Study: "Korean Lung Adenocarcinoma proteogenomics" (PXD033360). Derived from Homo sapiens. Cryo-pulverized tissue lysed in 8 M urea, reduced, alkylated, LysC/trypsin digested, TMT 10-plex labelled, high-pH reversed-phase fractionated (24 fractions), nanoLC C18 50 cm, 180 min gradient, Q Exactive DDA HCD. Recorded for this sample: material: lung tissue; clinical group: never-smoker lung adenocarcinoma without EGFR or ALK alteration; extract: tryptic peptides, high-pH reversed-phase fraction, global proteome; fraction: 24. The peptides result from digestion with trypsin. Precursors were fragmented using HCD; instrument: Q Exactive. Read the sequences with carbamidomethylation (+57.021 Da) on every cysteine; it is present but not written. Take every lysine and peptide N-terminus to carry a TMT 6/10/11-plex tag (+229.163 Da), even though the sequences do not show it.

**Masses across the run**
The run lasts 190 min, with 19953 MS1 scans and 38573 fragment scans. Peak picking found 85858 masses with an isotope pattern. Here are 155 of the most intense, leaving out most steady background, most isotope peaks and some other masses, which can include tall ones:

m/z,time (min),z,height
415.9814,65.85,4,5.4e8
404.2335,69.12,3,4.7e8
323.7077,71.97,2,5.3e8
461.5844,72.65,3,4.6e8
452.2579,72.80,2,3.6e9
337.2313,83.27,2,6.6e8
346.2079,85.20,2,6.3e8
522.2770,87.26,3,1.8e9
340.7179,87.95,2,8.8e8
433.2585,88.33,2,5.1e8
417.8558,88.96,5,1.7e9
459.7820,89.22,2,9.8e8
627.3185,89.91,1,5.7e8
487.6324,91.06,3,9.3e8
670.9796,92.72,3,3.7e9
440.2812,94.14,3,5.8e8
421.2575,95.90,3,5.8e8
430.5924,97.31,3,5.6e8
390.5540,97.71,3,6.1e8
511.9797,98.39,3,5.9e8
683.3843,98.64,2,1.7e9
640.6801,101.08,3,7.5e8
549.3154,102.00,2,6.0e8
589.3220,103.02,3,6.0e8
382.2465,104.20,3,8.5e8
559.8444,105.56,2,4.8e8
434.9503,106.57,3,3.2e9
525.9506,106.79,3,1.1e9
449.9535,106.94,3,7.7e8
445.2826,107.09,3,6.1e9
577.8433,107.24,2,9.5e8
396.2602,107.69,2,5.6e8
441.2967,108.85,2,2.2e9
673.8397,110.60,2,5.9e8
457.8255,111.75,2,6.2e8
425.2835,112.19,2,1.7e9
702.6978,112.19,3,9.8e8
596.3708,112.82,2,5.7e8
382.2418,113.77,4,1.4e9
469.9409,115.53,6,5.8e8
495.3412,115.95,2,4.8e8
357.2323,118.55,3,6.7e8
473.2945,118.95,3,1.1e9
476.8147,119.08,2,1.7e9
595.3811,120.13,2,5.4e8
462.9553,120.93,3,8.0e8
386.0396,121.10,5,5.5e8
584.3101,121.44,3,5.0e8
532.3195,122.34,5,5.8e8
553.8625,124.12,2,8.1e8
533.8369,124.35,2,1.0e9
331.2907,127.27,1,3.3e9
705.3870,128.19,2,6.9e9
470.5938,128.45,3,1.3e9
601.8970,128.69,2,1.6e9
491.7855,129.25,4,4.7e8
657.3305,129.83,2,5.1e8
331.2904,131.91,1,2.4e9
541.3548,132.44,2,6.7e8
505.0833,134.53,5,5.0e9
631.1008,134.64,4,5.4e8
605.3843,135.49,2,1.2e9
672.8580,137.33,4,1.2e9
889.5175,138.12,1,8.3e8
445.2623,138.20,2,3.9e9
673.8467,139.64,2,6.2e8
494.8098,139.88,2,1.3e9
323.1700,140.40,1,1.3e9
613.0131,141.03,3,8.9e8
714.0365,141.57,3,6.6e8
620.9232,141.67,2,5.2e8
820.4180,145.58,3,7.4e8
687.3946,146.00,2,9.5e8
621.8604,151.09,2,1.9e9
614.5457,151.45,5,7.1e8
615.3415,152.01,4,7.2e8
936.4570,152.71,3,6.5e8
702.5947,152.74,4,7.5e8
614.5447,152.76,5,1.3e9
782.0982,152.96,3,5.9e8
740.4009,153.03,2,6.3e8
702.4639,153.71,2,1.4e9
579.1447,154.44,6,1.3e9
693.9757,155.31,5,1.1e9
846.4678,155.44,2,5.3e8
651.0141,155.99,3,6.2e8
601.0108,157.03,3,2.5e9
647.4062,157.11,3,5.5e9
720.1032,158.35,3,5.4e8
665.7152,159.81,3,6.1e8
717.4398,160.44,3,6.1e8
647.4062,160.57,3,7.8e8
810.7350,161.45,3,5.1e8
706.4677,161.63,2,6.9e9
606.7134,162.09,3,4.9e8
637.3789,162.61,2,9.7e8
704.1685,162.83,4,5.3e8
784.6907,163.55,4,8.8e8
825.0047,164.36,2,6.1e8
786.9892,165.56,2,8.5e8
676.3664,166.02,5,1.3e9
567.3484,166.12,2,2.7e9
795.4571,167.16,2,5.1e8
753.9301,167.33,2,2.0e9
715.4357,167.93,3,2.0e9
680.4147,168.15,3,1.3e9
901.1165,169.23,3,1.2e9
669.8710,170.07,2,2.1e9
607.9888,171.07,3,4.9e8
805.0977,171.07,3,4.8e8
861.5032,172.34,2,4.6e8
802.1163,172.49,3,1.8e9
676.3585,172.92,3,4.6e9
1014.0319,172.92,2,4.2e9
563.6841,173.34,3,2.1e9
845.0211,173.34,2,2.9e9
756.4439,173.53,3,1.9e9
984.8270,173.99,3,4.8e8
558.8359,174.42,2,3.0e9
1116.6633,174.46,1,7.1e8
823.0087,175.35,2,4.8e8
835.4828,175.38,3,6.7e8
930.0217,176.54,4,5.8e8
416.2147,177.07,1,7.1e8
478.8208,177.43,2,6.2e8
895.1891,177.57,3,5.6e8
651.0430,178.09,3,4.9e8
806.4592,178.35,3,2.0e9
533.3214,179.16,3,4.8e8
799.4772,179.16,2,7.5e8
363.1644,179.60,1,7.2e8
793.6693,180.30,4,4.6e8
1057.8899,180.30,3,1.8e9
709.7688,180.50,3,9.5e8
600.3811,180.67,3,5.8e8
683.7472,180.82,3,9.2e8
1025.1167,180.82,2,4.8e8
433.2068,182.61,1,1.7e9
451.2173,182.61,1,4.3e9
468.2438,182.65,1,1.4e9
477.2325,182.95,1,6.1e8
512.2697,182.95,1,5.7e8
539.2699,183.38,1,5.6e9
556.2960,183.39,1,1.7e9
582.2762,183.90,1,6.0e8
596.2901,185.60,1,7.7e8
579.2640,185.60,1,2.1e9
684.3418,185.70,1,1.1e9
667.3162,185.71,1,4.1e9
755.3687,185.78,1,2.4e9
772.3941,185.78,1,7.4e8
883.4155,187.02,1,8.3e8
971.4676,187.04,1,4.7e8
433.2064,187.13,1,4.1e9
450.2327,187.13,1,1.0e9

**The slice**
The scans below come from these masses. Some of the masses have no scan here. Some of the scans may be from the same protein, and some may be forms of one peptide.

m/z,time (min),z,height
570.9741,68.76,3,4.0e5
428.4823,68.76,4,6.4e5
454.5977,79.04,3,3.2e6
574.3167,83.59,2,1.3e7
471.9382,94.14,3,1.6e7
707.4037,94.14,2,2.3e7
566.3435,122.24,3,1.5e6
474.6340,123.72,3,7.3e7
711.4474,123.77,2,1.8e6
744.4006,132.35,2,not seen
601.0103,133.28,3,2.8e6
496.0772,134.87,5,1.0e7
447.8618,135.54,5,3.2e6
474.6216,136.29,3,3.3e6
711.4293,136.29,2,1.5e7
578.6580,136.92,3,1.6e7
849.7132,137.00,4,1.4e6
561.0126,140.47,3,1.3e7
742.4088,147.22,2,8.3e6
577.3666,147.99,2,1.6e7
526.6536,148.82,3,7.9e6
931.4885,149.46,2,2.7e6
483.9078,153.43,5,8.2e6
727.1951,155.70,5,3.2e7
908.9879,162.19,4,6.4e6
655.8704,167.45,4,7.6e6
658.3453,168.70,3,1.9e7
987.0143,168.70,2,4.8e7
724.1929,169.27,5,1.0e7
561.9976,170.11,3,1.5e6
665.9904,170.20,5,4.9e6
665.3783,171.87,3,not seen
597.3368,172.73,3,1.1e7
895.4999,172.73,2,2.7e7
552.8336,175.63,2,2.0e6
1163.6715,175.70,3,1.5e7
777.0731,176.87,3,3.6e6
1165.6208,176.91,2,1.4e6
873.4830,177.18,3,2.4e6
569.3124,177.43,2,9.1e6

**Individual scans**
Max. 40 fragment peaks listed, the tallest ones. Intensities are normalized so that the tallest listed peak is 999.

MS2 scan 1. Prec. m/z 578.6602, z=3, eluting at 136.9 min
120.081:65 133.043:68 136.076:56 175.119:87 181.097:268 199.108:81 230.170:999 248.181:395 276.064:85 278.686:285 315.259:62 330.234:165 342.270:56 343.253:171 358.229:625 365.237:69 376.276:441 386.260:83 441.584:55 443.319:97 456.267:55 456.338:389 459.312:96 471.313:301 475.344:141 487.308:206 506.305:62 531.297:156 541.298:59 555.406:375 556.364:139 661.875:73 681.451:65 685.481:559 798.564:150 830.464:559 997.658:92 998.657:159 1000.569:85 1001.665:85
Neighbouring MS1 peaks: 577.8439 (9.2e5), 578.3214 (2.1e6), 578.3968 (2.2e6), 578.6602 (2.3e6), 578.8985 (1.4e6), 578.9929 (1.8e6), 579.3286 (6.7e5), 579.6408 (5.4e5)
Interpretation: LLVCDLGNPM(+15.99)K (near certain, 99%)
Annotation: y1 at 376.276, b1 at 343.253, b2 at 456.338, b3 at 555.406, b5 at 830.464, b7 at 1000.569, y2-CH4SO at 459.312, y3-CH4SO at 556.364, a1 at 315.259, imm C(cam) at 133.043, whole tag at 230.170

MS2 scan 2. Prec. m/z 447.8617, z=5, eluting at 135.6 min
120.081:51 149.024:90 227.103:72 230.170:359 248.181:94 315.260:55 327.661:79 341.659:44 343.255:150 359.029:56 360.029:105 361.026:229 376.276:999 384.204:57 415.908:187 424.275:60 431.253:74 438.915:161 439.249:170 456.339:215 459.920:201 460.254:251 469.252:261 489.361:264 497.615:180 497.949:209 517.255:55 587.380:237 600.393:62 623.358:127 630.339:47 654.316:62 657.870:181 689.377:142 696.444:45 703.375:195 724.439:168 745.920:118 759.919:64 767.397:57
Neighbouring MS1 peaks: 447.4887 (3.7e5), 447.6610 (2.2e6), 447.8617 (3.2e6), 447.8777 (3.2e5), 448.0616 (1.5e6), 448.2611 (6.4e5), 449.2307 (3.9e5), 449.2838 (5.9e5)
Interpretation: LLMHHIRDCLPELK as its M+2 isotope (near certain, 99%)
Annotation: y1 at 376.276, y2 at 489.361, b1 at 343.255, b2 at 456.339, b3 at 587.380, b4 at 724.439, b5++ at 431.253, b8++ at 623.358, b8+++ at 415.908, b9++ at 703.375, b9+++ at 469.252, b10++ at 759.919, y3-H2O at 600.393, a1 at 315.260, a4 at 696.444, internal PE at 227.103, whole tag at 230.170

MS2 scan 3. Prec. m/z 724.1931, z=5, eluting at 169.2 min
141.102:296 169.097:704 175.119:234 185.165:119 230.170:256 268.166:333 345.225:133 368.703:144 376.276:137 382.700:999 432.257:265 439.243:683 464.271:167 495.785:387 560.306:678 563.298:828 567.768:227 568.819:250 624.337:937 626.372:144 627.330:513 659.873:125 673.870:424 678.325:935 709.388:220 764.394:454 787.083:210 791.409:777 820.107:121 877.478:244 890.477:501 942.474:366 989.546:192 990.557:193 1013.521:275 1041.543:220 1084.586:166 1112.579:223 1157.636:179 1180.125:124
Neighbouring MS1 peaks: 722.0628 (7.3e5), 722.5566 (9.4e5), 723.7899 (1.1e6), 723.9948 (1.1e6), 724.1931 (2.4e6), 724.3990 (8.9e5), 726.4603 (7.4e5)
Interpretation: AYYHLLEQVAPKGDEEGVPAVVIDMSGLR as its M+2 isotope (near certain, 99%)
Annotation: y1 at 175.119, y3 at 345.225, y4 at 432.257, y5 at 563.298, y6 at 678.325, y7 at 791.409, y8 at 890.477, y9 at 989.546, y11 at 1157.636, b2 at 464.271, b3 at 627.330, b4 at 764.394, b4++ at 382.700, b5 at 877.478, b5++ at 439.243, b6 at 990.557, b6++ at 495.785, b7++ at 560.306, b8++ at 624.337, b9++ at 673.870, b10++ at 709.388, b17++ at 1180.125, b17+++ at 787.083, b18+++ at 820.107, internal AP-CO at 141.102, internal AP at 169.097, internal VAP at 268.166, whole tag at 230.170

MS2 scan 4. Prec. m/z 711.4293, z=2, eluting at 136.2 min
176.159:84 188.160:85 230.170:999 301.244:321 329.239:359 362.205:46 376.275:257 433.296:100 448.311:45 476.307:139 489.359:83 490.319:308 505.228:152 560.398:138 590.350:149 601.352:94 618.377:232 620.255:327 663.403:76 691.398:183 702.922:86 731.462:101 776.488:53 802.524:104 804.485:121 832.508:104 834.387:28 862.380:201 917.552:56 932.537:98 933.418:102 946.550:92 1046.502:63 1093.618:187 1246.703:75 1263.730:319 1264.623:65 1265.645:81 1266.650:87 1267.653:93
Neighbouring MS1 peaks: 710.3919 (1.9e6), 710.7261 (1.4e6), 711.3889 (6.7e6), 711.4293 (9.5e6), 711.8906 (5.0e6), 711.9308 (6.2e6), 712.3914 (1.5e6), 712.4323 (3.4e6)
Interpretation: VFNTLQGGK (near certain, 99%)
Annotation: y1 at 376.275, y2 at 433.296, y3 at 490.319, y4 at 618.377, y5 at 731.462, y6 at 832.508, y7 at 946.550, y8 at 1093.618, b1 at 329.239, b2 at 476.307, b3 at 590.350, b4 at 691.398, b5 at 804.485, b6 at 932.537, y4-NH3 at 601.352, a1 at 301.244, a2 at 448.311, a4 at 663.403, a5 at 776.488, parent-NH3++ at 702.922, whole tag at 230.170

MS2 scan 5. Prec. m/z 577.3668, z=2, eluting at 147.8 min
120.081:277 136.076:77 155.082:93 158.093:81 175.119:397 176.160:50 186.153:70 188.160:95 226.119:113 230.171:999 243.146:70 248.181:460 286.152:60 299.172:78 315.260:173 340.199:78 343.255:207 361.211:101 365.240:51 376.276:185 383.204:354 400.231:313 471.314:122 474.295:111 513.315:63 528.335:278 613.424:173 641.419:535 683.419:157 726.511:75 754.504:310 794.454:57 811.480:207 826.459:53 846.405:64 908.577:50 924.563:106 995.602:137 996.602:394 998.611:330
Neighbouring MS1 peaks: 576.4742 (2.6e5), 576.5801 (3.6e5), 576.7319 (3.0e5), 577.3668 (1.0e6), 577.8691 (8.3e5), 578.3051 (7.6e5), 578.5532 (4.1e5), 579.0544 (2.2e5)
Interpretation: LQGLIPGAR (near certain, 99%)
Annotation: y1 at 175.119, y4 at 400.231, y5 at 513.315, y7 at 683.419, y8 at 811.480, b1 at 343.255, b2 at 471.314, b3 at 528.335, b4 at 641.419, b5 at 754.504, b7 at 908.577, y1-NH3 at 158.093, y3-NH3 at 286.152, y4-NH3 at 383.204, y8-NH3 at 794.454, a1 at 315.260, a4 at 613.424, a5 at 726.511, internal PG at 155.082, internal PGA at 226.119, internal QGL at 299.172, whole tag at 230.171

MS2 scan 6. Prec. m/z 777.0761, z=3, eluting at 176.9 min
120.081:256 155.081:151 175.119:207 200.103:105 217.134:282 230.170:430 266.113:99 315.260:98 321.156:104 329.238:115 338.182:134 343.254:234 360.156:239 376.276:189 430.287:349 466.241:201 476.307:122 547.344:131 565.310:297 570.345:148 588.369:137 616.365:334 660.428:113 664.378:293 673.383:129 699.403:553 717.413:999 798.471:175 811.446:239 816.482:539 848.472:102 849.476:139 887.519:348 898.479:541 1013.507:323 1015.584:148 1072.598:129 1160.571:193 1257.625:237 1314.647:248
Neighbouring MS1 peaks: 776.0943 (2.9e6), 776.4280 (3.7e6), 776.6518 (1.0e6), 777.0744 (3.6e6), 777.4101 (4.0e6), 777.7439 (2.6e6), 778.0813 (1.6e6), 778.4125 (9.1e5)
Interpretation: LSWTVAQGPFDSFVVQYR (near certain, 99%)
Annotation: y1 at 175.119, y2 at 338.182, y3 at 466.241, y4 at 565.310, y5 at 664.378, y6 at 811.446, y7 at 898.479, y8 at 1013.507, y9 at 1160.571, y10 at 1257.625, y11 at 1314.647, b1 at 343.254, b2 at 430.287, b3 at 616.365, b4 at 717.413, b5 at 816.482, b6 at 887.519, b7 at 1015.584, b8 at 1072.598, y2-NH3 at 321.156, b4-H2O at 699.403, b5-H2O at 798.471, a1 at 315.260, a3 at 588.369, internal GP at 155.081, internal AQ at 200.103, internal PFD at 360.156, imm F at 120.081, whole tag at 230.170

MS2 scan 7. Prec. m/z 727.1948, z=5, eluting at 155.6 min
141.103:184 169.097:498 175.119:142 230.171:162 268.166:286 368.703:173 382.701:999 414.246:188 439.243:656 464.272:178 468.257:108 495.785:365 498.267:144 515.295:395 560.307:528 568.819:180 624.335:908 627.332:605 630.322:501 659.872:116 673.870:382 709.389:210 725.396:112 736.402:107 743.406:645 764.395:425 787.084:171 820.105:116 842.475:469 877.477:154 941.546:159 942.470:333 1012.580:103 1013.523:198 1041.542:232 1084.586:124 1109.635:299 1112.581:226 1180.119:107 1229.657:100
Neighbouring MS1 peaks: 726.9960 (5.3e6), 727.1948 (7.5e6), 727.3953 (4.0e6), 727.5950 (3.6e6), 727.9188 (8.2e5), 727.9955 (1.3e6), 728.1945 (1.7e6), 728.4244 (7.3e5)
Interpretation: AYYHLLEQVAPKGDEEGVPAVVIDM(+15.99)SGLR as its M+1 isotope (likely, 80%); alternatively AYYHLLEQVAPKGDEEGVP(+15.99)AVVIDMSGLR as its M+1 isotope (long shot, 5%)
Positional isomers that this scan does not fully resolve.
Annotation under the best match: y1 at 175.119, b2 at 464.272, b3 at 627.332, b4 at 764.395, b4++ at 382.701, b5 at 877.477, b5++ at 439.243, b6++ at 495.785, b7++ at 560.307, b8++ at 624.335, b9++ at 673.870, b10++ at 709.389, b17++ at 1180.119, b17+++ at 787.084, b18++ at 1229.657, b18+++ at 820.105, y4-H2O at 414.246, y5-CH4SO at 515.295, y6-CH4SO at 630.322, y7-CH4SO at 743.406, y8-CH4SO at 842.475, y9-CH4SO at 941.546, y10-CH4SO at 1012.580, y11-CH4SO at 1109.635, a4 at 736.402, internal AP-CO at 141.103, internal AP at 169.097, internal VAP at 268.166, whole tag at 230.171

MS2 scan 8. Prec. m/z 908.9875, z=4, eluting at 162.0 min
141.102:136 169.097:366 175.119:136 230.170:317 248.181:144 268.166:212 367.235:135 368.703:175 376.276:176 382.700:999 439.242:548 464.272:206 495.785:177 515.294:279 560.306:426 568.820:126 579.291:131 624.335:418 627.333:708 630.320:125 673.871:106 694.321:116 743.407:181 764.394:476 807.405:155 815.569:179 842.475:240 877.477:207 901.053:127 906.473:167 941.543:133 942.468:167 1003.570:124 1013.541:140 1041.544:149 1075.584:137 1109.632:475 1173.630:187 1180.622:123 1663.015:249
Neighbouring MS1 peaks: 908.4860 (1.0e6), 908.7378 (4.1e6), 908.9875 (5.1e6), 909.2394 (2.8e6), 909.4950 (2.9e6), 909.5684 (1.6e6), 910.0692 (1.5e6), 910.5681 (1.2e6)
Interpretation: AYYHLLEQVAPKGDEEGVPAVVIDM(+15.99)SGLR as its M+2 isotope (near certain, 99%)
Annotation: y1 at 175.119, y5 at 579.291, y6 at 694.321, y7 at 807.405, y8 at 906.473, y11 at 1173.630, b2 at 464.272, b3 at 627.333, b4 at 764.394, b4++ at 382.700, b5 at 877.477, b5++ at 439.242, b6++ at 495.785, b7++ at 560.306, b8++ at 624.335, b9++ at 673.871, y5-CH4SO at 515.294, y6-CH4SO at 630.320, y7-CH4SO at 743.407, y8-CH4SO at 842.475, y9-CH4SO at 941.543, y11-CH4SO at 1109.632, internal AP-CO at 141.102, internal AP at 169.097, internal VAP at 268.166, internal VPAV at 367.235, whole tag at 230.170

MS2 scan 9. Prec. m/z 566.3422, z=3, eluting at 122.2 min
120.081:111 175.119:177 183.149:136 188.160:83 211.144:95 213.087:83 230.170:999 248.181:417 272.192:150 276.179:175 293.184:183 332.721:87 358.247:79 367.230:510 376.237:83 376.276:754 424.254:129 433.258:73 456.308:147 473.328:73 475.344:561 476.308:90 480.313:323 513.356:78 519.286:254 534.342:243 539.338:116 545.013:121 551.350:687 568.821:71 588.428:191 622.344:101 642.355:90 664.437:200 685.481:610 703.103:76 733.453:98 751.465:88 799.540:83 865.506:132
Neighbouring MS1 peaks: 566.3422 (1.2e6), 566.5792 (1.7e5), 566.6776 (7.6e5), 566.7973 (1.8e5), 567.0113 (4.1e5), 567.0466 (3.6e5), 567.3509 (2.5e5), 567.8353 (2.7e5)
Interpretation: HLAISNM(+15.99)PLVK (near certain, 99%)
Annotation: y1 at 376.276, y2 at 475.344, y3 at 588.428, y4 at 685.481, b1 at 367.230, b2 at 480.313, b3 at 551.350, b3++ at 276.179, b4 at 664.437, b4++ at 332.721, b5 at 751.465, b5++ at 376.237, b6 at 865.506, b6++ at 433.258, b5-H2O at 733.453, b6-H2O++ at 424.254, parent-CH4SO+++ at 545.013, internal PL-CO at 183.149, internal PL at 211.144, whole tag at 230.170

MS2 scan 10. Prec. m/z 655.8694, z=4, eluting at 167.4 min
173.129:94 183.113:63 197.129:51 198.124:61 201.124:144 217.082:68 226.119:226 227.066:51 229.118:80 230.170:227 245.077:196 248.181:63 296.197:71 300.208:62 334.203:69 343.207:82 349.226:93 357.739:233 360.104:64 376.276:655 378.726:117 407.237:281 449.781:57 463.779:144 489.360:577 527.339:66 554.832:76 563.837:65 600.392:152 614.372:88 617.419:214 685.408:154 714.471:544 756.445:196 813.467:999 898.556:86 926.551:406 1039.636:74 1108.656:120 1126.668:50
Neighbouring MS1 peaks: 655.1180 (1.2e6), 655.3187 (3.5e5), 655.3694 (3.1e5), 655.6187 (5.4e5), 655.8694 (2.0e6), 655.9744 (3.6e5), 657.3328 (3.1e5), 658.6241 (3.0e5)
Interpretation: M(+15.99)ITSAAGIISLLDEDEPQLK as its M+2 isotope (toss-up, 60%)
Annotation: y1 at 376.276, y2 at 489.360, y3 at 617.419, y4 at 714.471, y4++ at 357.739, y3-NH3 at 600.392, y4-NH3++ at 349.226, b3-CH4SO at 527.339, b4-CH4SO at 614.372, b5-CH4SO at 685.408, b6-CH4SO at 756.445, b7-CH4SO at 813.467, b8-CH4SO at 926.551, b9-CH4SO at 1039.636, b10-CH4SO at 1126.668, internal DED at 360.104, whole tag at 230.170

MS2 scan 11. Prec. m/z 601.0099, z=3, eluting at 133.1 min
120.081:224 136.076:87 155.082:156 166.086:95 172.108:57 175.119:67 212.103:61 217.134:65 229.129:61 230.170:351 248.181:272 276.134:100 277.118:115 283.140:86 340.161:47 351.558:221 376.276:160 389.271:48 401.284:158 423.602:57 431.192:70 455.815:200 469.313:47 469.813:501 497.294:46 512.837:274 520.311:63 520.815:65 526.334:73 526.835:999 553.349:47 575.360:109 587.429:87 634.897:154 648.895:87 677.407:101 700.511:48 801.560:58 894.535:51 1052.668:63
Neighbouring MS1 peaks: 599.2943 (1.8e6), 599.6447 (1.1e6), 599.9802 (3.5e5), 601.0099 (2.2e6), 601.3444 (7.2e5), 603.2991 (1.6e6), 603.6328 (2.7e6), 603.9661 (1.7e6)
Interpretation: KITHNPFGPGQF (near certain, 99%)
Annotation: y1 at 166.086, b1 at 587.429, b2 at 700.511, b3 at 801.560, b3++ at 401.284, b4++ at 469.813, b5 at 1052.668, b5++ at 526.835, b6++ at 575.360, b7++ at 648.895, b8++ at 677.407, y2-H2O at 276.134, y2-NH3 at 277.118, y4-NH3 at 431.192, internal GP at 155.082, internal NP at 212.103, internal PGQ at 283.140, internal GPGQ at 340.161, imm F at 120.081, whole tag at 230.170

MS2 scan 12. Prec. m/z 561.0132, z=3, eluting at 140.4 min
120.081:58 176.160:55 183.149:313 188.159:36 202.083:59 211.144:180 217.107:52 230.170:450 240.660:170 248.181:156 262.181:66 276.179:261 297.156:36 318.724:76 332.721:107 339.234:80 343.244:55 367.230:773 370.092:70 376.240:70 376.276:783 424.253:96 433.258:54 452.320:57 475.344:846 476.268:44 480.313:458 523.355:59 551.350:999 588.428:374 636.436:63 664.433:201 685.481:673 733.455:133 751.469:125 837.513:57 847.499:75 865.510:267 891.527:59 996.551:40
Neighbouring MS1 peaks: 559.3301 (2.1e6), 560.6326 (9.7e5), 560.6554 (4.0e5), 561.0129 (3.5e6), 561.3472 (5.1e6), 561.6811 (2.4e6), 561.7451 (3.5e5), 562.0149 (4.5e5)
Compared with scan 9, this peptide measures about 15.99 Da lighter. The peaks in common include that scan's b5, b5++, b6, b6++, y1, y2, y3 and y4.
Interpretation: HLAISNMPLVK (near certain, 99%)
Annotation: y1 at 376.276, y2 at 475.344, y3 at 588.428, y4 at 685.481, y4++ at 343.244, b1 at 367.230, b2 at 480.313, b2++ at 240.660, b3 at 551.350, b3++ at 276.179, b4 at 664.433, b4++ at 332.721, b5 at 751.469, b5++ at 376.240, b6 at 865.510, b6++ at 433.258, b7 at 996.551, b5-H2O at 733.455, b6-H2O at 847.499, b6-H2O++ at 424.253, a1 at 339.234, a2 at 452.320, a3 at 523.355, a4 at 636.436, a6 at 837.513, internal PL-CO at 183.149, internal SN at 202.083, internal PL at 211.144, whole tag at 230.170

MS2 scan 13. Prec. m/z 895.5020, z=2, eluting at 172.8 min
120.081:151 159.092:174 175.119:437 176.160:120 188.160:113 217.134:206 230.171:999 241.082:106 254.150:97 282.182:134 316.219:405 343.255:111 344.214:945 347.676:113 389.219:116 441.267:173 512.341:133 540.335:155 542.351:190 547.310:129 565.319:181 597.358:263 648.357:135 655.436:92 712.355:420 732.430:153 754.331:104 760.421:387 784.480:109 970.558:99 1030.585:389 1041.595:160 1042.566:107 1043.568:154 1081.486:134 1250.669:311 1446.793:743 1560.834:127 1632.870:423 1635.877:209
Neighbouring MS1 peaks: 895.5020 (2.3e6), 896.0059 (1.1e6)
Interpretation: NPVGYPLAWQFLR (near certain, 99%)
Annotation: y1 at 175.119, y8 at 1030.585, y10 at 1250.669, y12 at 1446.793, b1 at 344.214, b2 at 441.267, b3 at 540.335, b4 at 597.358, b5 at 760.421, b7 at 970.558, b8 at 1041.595, a1 at 316.219, a3 at 512.341, a5 at 732.430, internal PVG at 254.150, internal PLA at 282.182, internal QFL at 389.219, imm F at 120.081, imm W at 159.092, whole tag at 230.171
Likely co-fragmented peptide: IAQLEEELEEEQGNMEAMSDR, 3+, precursor 894.08. Ions: b3 at 542.351, b4 at 655.436, b5 at 784.480, b7 at 1042.566

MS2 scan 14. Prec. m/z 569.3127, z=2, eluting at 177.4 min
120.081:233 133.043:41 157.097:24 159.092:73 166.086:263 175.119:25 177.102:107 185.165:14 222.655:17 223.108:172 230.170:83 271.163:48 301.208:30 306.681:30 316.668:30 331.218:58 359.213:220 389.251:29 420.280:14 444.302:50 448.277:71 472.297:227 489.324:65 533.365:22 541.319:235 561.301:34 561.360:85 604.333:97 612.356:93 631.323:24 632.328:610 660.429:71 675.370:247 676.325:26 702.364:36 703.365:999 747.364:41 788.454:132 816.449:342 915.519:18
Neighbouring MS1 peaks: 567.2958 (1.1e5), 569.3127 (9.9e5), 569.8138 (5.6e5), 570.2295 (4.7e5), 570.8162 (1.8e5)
Interpretation: EICALVGF (near certain, 99%)
Annotation: y1 at 166.086, y2 at 223.108, b1 at 359.213, b2 at 472.297, b3 at 632.328, b4 at 703.365, b5 at 816.449, b6 at 915.519, a1 at 331.218, a2 at 444.302, a3 at 604.333, a4 at 675.370, a5 at 788.454, internal VG at 157.097, imm F at 120.081, imm C(cam) at 133.043, whole tag at 230.170

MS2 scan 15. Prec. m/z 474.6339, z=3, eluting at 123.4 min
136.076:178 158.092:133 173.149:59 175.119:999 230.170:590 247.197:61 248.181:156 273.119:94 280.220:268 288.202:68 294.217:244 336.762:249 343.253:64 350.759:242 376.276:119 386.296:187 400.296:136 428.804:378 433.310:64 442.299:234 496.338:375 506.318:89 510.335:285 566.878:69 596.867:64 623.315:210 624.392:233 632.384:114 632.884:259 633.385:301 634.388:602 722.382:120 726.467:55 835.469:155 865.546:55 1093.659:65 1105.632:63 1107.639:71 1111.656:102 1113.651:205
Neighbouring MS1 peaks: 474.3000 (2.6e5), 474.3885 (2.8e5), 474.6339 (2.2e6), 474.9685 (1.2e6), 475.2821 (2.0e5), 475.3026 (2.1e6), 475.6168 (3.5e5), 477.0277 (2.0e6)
Interpretation: KLVGYLDR (near certain, 99%)
Annotation: y1 at 175.119, y5 at 623.315, y6 at 722.382, y7 at 835.469, b1++ at 294.217, b2++ at 350.759, b3++ at 400.296, b4++ at 428.804, b5++ at 510.335, b6++ at 566.878, b7++ at 624.392, y1-NH3 at 158.092, y2-NH3 at 273.119, imm Y at 136.076, whole tag at 230.170

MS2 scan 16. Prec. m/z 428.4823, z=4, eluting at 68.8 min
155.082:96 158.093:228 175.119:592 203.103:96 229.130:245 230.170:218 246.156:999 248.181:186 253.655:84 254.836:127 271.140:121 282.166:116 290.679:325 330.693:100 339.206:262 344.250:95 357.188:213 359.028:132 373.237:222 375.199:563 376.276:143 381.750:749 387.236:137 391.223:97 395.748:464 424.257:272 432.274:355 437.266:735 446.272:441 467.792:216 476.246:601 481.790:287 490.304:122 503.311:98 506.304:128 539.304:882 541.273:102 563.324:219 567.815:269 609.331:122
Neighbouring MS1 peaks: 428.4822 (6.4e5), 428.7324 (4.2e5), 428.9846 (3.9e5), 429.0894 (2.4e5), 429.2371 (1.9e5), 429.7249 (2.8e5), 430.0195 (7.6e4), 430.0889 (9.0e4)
Interpretation: RHGPLTADGTTEAR (near certain, 99%)
Annotation: y1 at 175.119, y2 at 246.156, y3 at 375.199, y4 at 476.246, b3++ at 290.679, b4++ at 339.206, b5++ at 395.748, b6++ at 446.272, b7++ at 481.790, b8++ at 539.304, b9++ at 567.815, y1-NH3 at 158.093, y2-NH3 at 229.130, y3-H2O at 357.188, b2-NH3 at 506.304, b2-NH3++ at 253.655, b3-NH3 at 563.324, b3-NH3++ at 282.166, b4-NH3++ at 330.693, b5-NH3++ at 387.236, b6-H2O++ at 437.266, b10-H2O++ at 609.331, internal GP at 155.082, internal TT at 203.103, whole tag at 230.170

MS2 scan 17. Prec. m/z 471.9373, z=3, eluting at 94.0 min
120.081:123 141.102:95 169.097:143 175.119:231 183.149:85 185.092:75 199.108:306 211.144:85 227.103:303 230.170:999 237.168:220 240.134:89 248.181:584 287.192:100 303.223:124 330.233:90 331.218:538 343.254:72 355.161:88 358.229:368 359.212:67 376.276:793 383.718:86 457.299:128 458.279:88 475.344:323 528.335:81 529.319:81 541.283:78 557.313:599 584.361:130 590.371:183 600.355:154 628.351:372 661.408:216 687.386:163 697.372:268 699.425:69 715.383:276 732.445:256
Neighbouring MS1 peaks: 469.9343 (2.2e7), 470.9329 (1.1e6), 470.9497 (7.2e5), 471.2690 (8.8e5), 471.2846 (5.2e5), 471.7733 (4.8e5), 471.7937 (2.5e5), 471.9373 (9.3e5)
Interpretation: TPEASPEPK (near certain, 99%)
Annotation: y1 at 376.276, y2++ at 237.168, y4 at 699.425, b1 at 331.218, b3 at 557.313, b4 at 628.351, b5 at 715.383, y3-H2O at 584.361, b5-H2O at 697.372, a1 at 303.223, a3 at 529.319, a4 at 600.355, a5 at 687.386, whole tag at 230.170

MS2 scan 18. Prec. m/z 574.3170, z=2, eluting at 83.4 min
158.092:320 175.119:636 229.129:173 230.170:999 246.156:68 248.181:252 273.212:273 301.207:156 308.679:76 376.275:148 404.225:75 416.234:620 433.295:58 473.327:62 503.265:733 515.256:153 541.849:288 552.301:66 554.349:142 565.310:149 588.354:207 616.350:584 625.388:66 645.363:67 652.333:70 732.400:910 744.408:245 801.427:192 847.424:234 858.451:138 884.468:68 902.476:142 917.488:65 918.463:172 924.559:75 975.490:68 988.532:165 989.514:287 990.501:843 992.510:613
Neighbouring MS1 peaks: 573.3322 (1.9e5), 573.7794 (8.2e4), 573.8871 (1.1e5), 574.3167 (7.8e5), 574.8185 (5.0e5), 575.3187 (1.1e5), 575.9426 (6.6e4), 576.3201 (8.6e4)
Interpretation: ADSIQGTAR (near certain, 99%)
Annotation: y1 at 175.119, y2 at 246.156, y4 at 404.225, y6 at 645.363, y7 at 732.400, y8 at 847.424, b1 at 301.207, b2 at 416.234, b3 at 503.265, b4 at 616.350, b5 at 744.408, b6 at 801.427, b7 at 902.476, y1-NH3 at 158.092, y2-NH3 at 229.129, y5-NH3 at 515.256, b7-H2O at 884.468, a1 at 273.212, a4 at 588.354, parent-H2O++ at 565.310, whole tag at 230.170

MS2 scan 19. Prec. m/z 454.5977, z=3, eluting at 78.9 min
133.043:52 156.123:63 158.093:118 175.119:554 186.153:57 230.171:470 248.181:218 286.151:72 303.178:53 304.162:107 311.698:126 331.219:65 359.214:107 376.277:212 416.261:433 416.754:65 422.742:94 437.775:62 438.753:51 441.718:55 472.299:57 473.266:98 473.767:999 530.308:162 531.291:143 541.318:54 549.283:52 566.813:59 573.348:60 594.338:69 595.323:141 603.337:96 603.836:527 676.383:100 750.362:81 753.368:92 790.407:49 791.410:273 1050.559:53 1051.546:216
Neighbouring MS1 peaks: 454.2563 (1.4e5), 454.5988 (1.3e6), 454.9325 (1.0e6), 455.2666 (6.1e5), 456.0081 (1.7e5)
Interpretation: EKDDIQR (very likely, 90%); alternatively EKDDLQR (long shot, 5%)
Leucine and isoleucine cannot be told apart here.
Annotation under the best match: y1 at 175.119, y2 at 303.178, y3 at 416.261, y4 at 531.291, b1 at 359.214, b4++ at 473.767, b5++ at 530.308, b6++ at 594.338, y1-NH3 at 158.093, y2-NH3 at 286.151, a1 at 331.219, whole tag at 230.171

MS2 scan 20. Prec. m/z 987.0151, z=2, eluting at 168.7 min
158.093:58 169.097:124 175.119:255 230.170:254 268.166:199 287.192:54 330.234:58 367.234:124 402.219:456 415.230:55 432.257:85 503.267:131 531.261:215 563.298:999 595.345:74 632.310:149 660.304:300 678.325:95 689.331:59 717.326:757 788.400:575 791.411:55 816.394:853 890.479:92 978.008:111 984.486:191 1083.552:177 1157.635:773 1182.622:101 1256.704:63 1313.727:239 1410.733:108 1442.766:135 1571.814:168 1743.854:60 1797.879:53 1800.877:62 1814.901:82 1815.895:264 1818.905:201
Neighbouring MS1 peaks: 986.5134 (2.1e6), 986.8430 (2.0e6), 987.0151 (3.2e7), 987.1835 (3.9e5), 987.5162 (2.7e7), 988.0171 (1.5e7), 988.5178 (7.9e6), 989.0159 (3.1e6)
Interpretation: GDEEGVPAVVIDMSGLR (near certain, 99%)
Annotation: y1 at 175.119, y4 at 432.257, y5 at 563.298, y6 at 678.325, y7 at 791.411, y8 at 890.479, y11 at 1157.635, y12 at 1256.704, y13 at 1313.727, y14 at 1442.766, y15 at 1571.814, b1 at 287.192, b2 at 402.219, b3 at 531.261, b4 at 660.304, b5 at 717.326, b6 at 816.394, b8 at 984.486, b9 at 1083.552, b10 at 1182.622, b12 at 1410.733, y1-NH3 at 158.093, y4-NH3 at 415.230, a3 at 503.267, a4 at 632.310, a5 at 689.331, a6 at 788.400, parent-H2O++ at 978.008, internal PA at 169.097, internal VPA at 268.166, internal VPAV at 367.234, internal PAVVID at 595.345, whole tag at 230.170

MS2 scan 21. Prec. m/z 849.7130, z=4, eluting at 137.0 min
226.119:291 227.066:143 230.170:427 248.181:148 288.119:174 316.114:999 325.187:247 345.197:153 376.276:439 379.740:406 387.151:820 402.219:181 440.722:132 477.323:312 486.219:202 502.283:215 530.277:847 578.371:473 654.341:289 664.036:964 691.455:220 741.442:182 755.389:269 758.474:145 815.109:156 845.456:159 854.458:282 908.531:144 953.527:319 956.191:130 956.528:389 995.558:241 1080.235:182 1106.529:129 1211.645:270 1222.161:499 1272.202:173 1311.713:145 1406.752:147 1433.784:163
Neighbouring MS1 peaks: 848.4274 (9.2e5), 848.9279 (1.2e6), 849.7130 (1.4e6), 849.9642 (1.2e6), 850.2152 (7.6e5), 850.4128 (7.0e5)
Interpretation: DGQPQVVPVAADQREVTVYNLEPERK (very likely, 90%)
Annotation: y1 at 376.276, y4 at 758.474, y4++ at 379.740, y14++ at 995.558, y14+++ at 664.036, y19++ at 1222.161, y19+++ at 815.109, y23++ at 1433.784, y23+++ at 956.191, b1 at 345.197, b2 at 402.219, b3 at 530.277, b5 at 755.389, b6 at 854.458, b7 at 953.527, b12 at 1406.752, y4-NH3 at 741.442, a3 at 502.283, parent-NH3++++ at 845.456, internal QP at 226.119, internal PQV at 325.187, whole tag at 230.170, y23+++ iso1 at 956.528

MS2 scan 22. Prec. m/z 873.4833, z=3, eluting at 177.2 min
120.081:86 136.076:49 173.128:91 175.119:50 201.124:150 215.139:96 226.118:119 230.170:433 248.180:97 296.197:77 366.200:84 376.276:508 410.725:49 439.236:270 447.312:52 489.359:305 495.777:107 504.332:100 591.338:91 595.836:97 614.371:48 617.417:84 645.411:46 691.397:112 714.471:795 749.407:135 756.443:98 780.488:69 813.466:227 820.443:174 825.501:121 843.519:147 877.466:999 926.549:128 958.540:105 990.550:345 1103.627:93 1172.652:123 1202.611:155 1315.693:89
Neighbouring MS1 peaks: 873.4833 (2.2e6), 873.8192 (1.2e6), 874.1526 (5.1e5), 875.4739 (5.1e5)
Interpretation: M(+15.99)ITSAAGIISLLDEDEPQLK (near certain, 99%)
Annotation: y1 at 376.276, y2 at 489.359, y3 at 617.417, y4 at 714.471, y5 at 843.519, y6 at 958.540, y8 at 1202.611, y9 at 1315.693, b3 at 591.338, b5 at 749.407, b6 at 820.443, b7 at 877.466, b8 at 990.550, b9 at 1103.627, y5-H2O at 825.501, b4-CH4SO at 614.371, b6-CH4SO at 756.443, b7-CH4SO at 813.466, b8-CH4SO at 926.549, b10-H2O at 1172.652, internal IS-CO at 173.128, internal IS at 201.124, internal IT at 215.139, internal PQ at 226.118, whole tag at 230.170

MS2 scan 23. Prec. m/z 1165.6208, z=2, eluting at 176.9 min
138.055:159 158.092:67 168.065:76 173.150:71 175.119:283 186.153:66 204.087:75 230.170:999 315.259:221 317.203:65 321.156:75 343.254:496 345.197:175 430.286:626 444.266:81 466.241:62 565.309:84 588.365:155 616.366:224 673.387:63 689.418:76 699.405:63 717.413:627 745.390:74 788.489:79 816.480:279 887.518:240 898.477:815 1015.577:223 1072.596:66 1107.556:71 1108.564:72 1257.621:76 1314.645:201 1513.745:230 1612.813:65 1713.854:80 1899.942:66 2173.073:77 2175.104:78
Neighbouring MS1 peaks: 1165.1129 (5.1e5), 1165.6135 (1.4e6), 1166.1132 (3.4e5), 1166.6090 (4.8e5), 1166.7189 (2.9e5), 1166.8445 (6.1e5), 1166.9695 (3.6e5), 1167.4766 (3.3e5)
Interpretation: LSWTVAQGPFDSFVVQYR as its M+1 isotope (very likely, 90%)
Annotation: y1 at 175.119, y3 at 466.241, y4 at 565.309, y7 at 898.477, y10 at 1257.621, y11 at 1314.645, y13 at 1513.745, y14 at 1612.813, y15 at 1713.854, y16 at 1899.942, b1 at 343.254, b2 at 430.286, b3 at 616.366, b4 at 717.413, b5 at 816.480, b6 at 887.518, b7 at 1015.577, b8 at 1072.596, y1-NH3 at 158.092, y2-NH3 at 321.156, b4-H2O at 699.405, a1 at 315.259, a3 at 588.365, a4 at 689.418, a5 at 788.489, whole tag at 230.170

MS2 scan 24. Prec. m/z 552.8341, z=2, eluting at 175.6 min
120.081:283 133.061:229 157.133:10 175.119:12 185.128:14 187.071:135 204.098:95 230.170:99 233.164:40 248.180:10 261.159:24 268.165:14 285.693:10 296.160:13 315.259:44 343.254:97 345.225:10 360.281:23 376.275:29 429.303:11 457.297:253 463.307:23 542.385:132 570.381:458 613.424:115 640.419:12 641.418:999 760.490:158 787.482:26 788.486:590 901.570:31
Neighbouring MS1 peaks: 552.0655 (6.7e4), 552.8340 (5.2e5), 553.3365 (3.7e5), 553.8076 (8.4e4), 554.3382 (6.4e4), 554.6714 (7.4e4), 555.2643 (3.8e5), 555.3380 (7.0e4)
Interpretation: LNLAFIAN (near certain, 99%)
Annotation: y1 at 133.061, y2 at 204.098, b1 at 343.254, b2 at 457.297, b3 at 570.381, b4 at 641.418, b5 at 788.486, b6 at 901.570, y2-NH3 at 187.071, a1 at 315.259, a2 at 429.303, a3 at 542.385, a4 at 613.424, a5 at 760.490, internal LA-CO at 157.133, internal LA at 185.128, internal FI-CO at 233.164, internal FI at 261.159, imm F at 120.081, whole tag at 230.170

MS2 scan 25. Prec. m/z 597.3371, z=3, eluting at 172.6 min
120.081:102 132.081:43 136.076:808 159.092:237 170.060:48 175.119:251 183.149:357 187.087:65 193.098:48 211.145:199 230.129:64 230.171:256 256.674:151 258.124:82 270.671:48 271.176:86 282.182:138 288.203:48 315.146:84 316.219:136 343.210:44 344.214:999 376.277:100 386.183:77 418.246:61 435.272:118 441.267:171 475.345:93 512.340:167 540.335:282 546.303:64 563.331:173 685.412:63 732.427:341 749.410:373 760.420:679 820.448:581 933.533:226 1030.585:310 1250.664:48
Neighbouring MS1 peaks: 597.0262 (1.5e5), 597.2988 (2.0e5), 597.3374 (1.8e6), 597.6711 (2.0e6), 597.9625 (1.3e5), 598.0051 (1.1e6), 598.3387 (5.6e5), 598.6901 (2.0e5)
The same neutral mass as scan 13, at another charge and at about the same time. Shared peaks include scan 13's b1, b2, b3, b5, y1, y8 and y10.
Interpretation: NPVGYPLAWQFLR (near certain, 99%)
Annotation: y1 at 175.119, y2 at 288.203, y3 at 435.272, y4 at 563.331, y5 at 749.410, y6 at 820.448, y7 at 933.533, y8 at 1030.585, y10 at 1250.664, b1 at 344.214, b2 at 441.267, b3 at 540.335, b5 at 760.420, y2-NH3 at 271.176, y3-NH3 at 418.246, y4-NH3 at 546.303, a1 at 316.219, a3 at 512.340, a5 at 732.427, internal PL-CO at 183.149, internal PL at 211.145, internal AW-CO at 230.129, internal AW at 258.124, internal PLA at 282.182, internal WQ at 315.146, internal AWQ at 386.183, imm F at 120.081, imm Y at 136.076, imm W at 159.092, whole tag at 230.171

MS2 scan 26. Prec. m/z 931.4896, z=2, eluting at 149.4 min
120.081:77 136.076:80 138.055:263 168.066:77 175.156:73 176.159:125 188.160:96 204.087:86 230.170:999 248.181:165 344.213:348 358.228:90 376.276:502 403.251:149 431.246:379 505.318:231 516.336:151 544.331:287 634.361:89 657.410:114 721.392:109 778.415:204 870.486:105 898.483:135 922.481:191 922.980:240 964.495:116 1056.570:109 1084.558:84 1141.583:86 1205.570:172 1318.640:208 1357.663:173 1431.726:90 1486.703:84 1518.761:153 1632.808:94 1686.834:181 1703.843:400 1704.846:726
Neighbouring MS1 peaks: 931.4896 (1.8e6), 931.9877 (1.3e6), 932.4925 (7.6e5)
Interpretation: NSLLN(-17.03)GSWGSEEK (likely, 70%)
Annotation: y1 at 376.276, y2 at 505.318, y3 at 634.361, y4 at 721.392, y5 at 778.415, y6 at 964.495, y9 at 1205.570, y10 at 1318.640, y11 at 1431.726, y12 at 1518.761, b1 at 344.213, b2 at 431.246, b3 at 544.331, b4 at 657.410, b7 at 898.483, b8 at 1084.558, b9 at 1141.583, b11 at 1357.663, b12 at 1486.703, a2 at 403.251, a3 at 516.336, a7 at 870.486, a8 at 1056.570, parent-H2O++ at 922.481, parent-NH3++ at 922.980, whole tag at 230.170

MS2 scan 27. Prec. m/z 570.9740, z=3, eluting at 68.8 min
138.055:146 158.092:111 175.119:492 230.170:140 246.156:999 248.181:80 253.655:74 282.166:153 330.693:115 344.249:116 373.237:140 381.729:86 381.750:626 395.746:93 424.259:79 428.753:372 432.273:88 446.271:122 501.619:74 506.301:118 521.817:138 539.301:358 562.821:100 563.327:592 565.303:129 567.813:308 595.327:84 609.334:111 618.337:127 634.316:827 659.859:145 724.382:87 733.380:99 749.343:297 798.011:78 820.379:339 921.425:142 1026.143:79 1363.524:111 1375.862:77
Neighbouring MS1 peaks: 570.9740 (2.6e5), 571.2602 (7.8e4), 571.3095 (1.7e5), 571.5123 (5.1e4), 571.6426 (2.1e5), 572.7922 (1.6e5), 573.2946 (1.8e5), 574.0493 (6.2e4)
The same neutral mass as scan 16, at another charge and at about the same time. Shared peaks include that scan's b5++, b6++, b8++, b9++, y1 and y2.
Interpretation: RHGPLTADGTTEAR (near certain, 99%)
Annotation: y1 at 175.119, y2 at 246.156, y6 at 634.316, y7 at 749.343, y8 at 820.379, y9 at 921.425, b5++ at 395.746, b6++ at 446.271, b8++ at 539.301, b9++ at 567.813, b10++ at 618.337, b12++ at 733.380, y1-NH3 at 158.092, b2-NH3 at 506.301, b2-NH3++ at 253.655, b3-NH3 at 563.327, b3-NH3++ at 282.166, b4-NH3++ at 330.693, b10-H2O++ at 609.334, b11-H2O++ at 659.859, b12-H2O++ at 724.382, parent-NH3+++ at 565.303, whole tag at 230.170

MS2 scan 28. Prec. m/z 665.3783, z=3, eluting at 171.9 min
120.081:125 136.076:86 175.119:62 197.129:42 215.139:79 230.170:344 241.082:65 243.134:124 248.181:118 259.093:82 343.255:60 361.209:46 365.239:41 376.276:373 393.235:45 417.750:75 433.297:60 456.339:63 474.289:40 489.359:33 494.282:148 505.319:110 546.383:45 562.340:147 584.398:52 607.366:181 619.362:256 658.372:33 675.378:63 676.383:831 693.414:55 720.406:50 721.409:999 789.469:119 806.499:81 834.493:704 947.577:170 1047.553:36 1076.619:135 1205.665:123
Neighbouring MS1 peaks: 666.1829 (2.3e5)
Interpretation: YTLNILEEIGGGQ(+0.98)K (near certain, 99%)
Annotation: y1 at 376.276, y2 at 505.319, y3 at 562.340, y4 at 619.362, y5 at 676.383, y6 at 789.469, y8 at 1047.553, b1 at 393.235, b2 at 494.282, b3 at 607.366, b4 at 721.409, b5 at 834.493, b6 at 947.577, b7 at 1076.619, b8 at 1205.665, a1 at 365.239, a4 at 693.414, a5 at 806.499, internal TL-H2O at 197.129, internal TL at 215.139, internal EE-H2O at 241.082, internal LE at 243.134, internal EE at 259.093, imm Y at 136.076, whole tag at 230.170

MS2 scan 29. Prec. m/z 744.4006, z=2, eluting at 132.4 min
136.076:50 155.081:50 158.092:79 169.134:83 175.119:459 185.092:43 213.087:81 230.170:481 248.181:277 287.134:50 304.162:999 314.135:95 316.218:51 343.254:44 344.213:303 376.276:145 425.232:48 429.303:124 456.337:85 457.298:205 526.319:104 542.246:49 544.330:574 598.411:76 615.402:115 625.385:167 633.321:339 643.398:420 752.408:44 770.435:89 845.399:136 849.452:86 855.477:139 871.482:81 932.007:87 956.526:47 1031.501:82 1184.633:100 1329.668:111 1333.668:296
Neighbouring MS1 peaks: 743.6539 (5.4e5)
Interpretation: NLSVPDTIDER (near certain, 99%)
Annotation: y1 at 175.119, y2 at 304.162, y5 at 633.321, y7 at 845.399, y9 at 1031.501, b1 at 344.213, b2 at 457.298, b3 at 544.330, b4 at 643.398, b6 at 855.477, b7 at 956.526, b9 at 1184.633, y1-NH3 at 158.092, y2-NH3 at 287.134, b3-H2O at 526.319, b4-H2O at 625.385, a1 at 316.218, a2 at 429.303, a4 at 615.402, internal PD-CO at 185.092, internal PD at 213.087, internal PDT at 314.135, internal PDTID at 542.246, whole tag at 230.170

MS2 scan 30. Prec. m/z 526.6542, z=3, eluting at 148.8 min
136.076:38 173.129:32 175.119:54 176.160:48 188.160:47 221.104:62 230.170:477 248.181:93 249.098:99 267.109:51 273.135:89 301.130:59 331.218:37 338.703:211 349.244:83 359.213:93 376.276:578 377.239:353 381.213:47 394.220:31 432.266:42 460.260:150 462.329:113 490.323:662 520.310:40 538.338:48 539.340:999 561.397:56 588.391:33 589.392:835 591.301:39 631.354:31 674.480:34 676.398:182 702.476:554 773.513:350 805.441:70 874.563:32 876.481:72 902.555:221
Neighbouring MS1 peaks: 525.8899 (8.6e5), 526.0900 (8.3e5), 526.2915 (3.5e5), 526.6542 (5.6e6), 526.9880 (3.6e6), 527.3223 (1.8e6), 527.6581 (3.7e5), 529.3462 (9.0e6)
Interpretation: FIVLAEHYK (near certain, 99%)
Annotation: y1 at 376.276, y2 at 539.340, y3 at 676.398, y3++ at 338.703, y4 at 805.441, y5 at 876.481, b1 at 377.239, b2 at 490.323, b3 at 589.392, b4 at 702.476, b5 at 773.513, b6 at 902.555, b7++ at 520.310, y4-H2O++ at 394.220, a1 at 349.244, a2 at 462.329, a3 at 561.397, a4 at 674.480, a6 at 874.563, internal EH-H2O at 249.098, internal EH at 267.109, internal HY-CO at 273.135, internal HY at 301.130, imm Y at 136.076, whole tag at 230.170

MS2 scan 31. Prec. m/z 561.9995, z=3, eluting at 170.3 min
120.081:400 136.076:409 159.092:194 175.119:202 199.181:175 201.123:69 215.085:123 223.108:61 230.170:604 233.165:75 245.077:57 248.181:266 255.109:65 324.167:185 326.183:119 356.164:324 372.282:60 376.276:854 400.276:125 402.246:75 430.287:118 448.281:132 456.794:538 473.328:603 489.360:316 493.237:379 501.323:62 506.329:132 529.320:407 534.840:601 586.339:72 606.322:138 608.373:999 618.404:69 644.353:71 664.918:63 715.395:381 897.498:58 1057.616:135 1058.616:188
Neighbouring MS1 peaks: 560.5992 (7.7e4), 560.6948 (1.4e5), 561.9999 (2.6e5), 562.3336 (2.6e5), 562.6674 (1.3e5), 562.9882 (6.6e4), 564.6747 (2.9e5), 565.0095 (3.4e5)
Interpretation: unidentified

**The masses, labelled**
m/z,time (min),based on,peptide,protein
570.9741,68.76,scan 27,RHGPLTADGTTEAR,TNXB
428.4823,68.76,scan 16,RHGPLTADGTTEAR,TNXB
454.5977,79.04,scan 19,EKDDIQR,LCP1 (or a close relative)
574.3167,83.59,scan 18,ADSIQGTAR,TNXB (or a close relative)
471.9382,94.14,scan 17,TPEASPEPK,PSMD1
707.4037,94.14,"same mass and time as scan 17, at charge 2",TPEASPEPK,PSMD1
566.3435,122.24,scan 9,HLAISNM(+15.99)PLVK,ERAP1
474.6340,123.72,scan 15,KLVGYLDR,PSAP
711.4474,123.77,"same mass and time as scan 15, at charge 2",KLVGYLDR,PSAP
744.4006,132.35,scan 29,NLSVPDTIDER,LCP1 (or a close relative)
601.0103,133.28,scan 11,KITHNPFGPGQF,LGALS4
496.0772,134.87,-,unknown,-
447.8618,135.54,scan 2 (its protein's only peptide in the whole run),LLMHHIRDCLPELK as its M+2 isotope,DNM1L (rests on one peptide)
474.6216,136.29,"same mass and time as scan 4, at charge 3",VFNTLQGGK,LGALS4
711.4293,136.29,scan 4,VFNTLQGGK,LGALS4
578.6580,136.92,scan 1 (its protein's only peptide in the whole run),LLVCDLGNPM(+15.99)K,ITGA5 (rests on one peptide)
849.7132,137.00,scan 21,DGQPQVVPVAADQREVTVYNLEPERK,TNXB
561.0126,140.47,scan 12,HLAISNMPLVK,ERAP1
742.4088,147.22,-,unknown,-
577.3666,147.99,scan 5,LQGLIPGAR,TNXB
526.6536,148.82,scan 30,FIVLAEHYK,LGALS4
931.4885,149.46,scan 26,NSLLN(-17.03)GSWGSEEK (uncertain),"LGALS4, if the peptide is right"
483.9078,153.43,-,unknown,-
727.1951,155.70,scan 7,AYYHLLEQVAPKGDEEGVPAVVIDM(+15.99)SGLR as its M+1 isotope (site uncertain),LCP1
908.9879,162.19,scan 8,AYYHLLEQVAPKGDEEGVPAVVIDM(+15.99)SGLR as its M+2 isotope,LCP1
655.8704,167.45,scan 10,M(+15.99)ITSAAGIISLLDEDEPQLK as its M+2 isotope (uncertain),"PSMD1, if the peptide is right"
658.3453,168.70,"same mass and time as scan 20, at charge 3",GDEEGVPAVVIDMSGLR,LCP1
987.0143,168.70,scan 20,GDEEGVPAVVIDMSGLR,LCP1
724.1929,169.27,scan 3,AYYHLLEQVAPKGDEEGVPAVVIDMSGLR as its M+2 isotope,LCP1
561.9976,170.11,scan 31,unknown,-
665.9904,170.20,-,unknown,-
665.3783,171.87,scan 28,YTLNILEEIGGGQ(+0.98)K,LCP1
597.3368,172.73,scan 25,NPVGYPLAWQFLR,ERAP1
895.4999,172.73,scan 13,NPVGYPLAWQFLR,ERAP1
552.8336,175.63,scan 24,LNLAFIAN,LCP1
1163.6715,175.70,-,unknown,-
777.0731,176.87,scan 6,LSWTVAQGPFDSFVVQYR,TNXB
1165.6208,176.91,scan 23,LSWTVAQGPFDSFVVQYR as its M+1 isotope,TNXB
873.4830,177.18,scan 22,M(+15.99)ITSAAGIISLLDEDEPQLK,PSMD1
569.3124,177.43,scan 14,EICALVGF,PSAP

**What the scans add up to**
- Scans 3, 7, 8, 19, 20, 24, 28 and 29: 6 peptides of Plastin-2 (LCP1, P13796). These scans cover residues 168-178, 298-333, 362-369 and 502-515 of its 627 residues. 2 of the peptides could also come from a close relative.
- Scans 4, 11 and 30: 3 peptides of Galectin-4 (LGALS4, P56470). These scans cover residues 75-83, 105-113 and 262-273 of its 323 residues. Scan 26 may belong here too.
- Scans 5, 6, 16, 18, 21, 23 and 27: 5 peptides of Tenascin-X (TNXB, P22105). These scans cover residues 1512-1537, 1749-1762, 3467-3484, 3742-3750 and 3812-3820 of its 4244 residues. 1 of the peptides could also come from a close relative.
- Scans 9, 12, 13 and 25: 2 peptides of Endoplasmic reticulum aminopeptidase 1 (ERAP1, Q9NZ08). These scans cover residues 213-223 and 842-854 of its 941 residues.
- Scans 14 and 15: 2 peptides of Prosaposin (PSAP, P07602). These scans cover residues 263-270 and 414-421 of its 524 residues.
- Scans 17 and 22: 2 peptides of 26S proteasome non-ATPase regulatory subunit 1 (PSMD1, Q99460). These scans cover residues 1-20 and 311-319 of its 953 residues. Scan 10 may belong here too.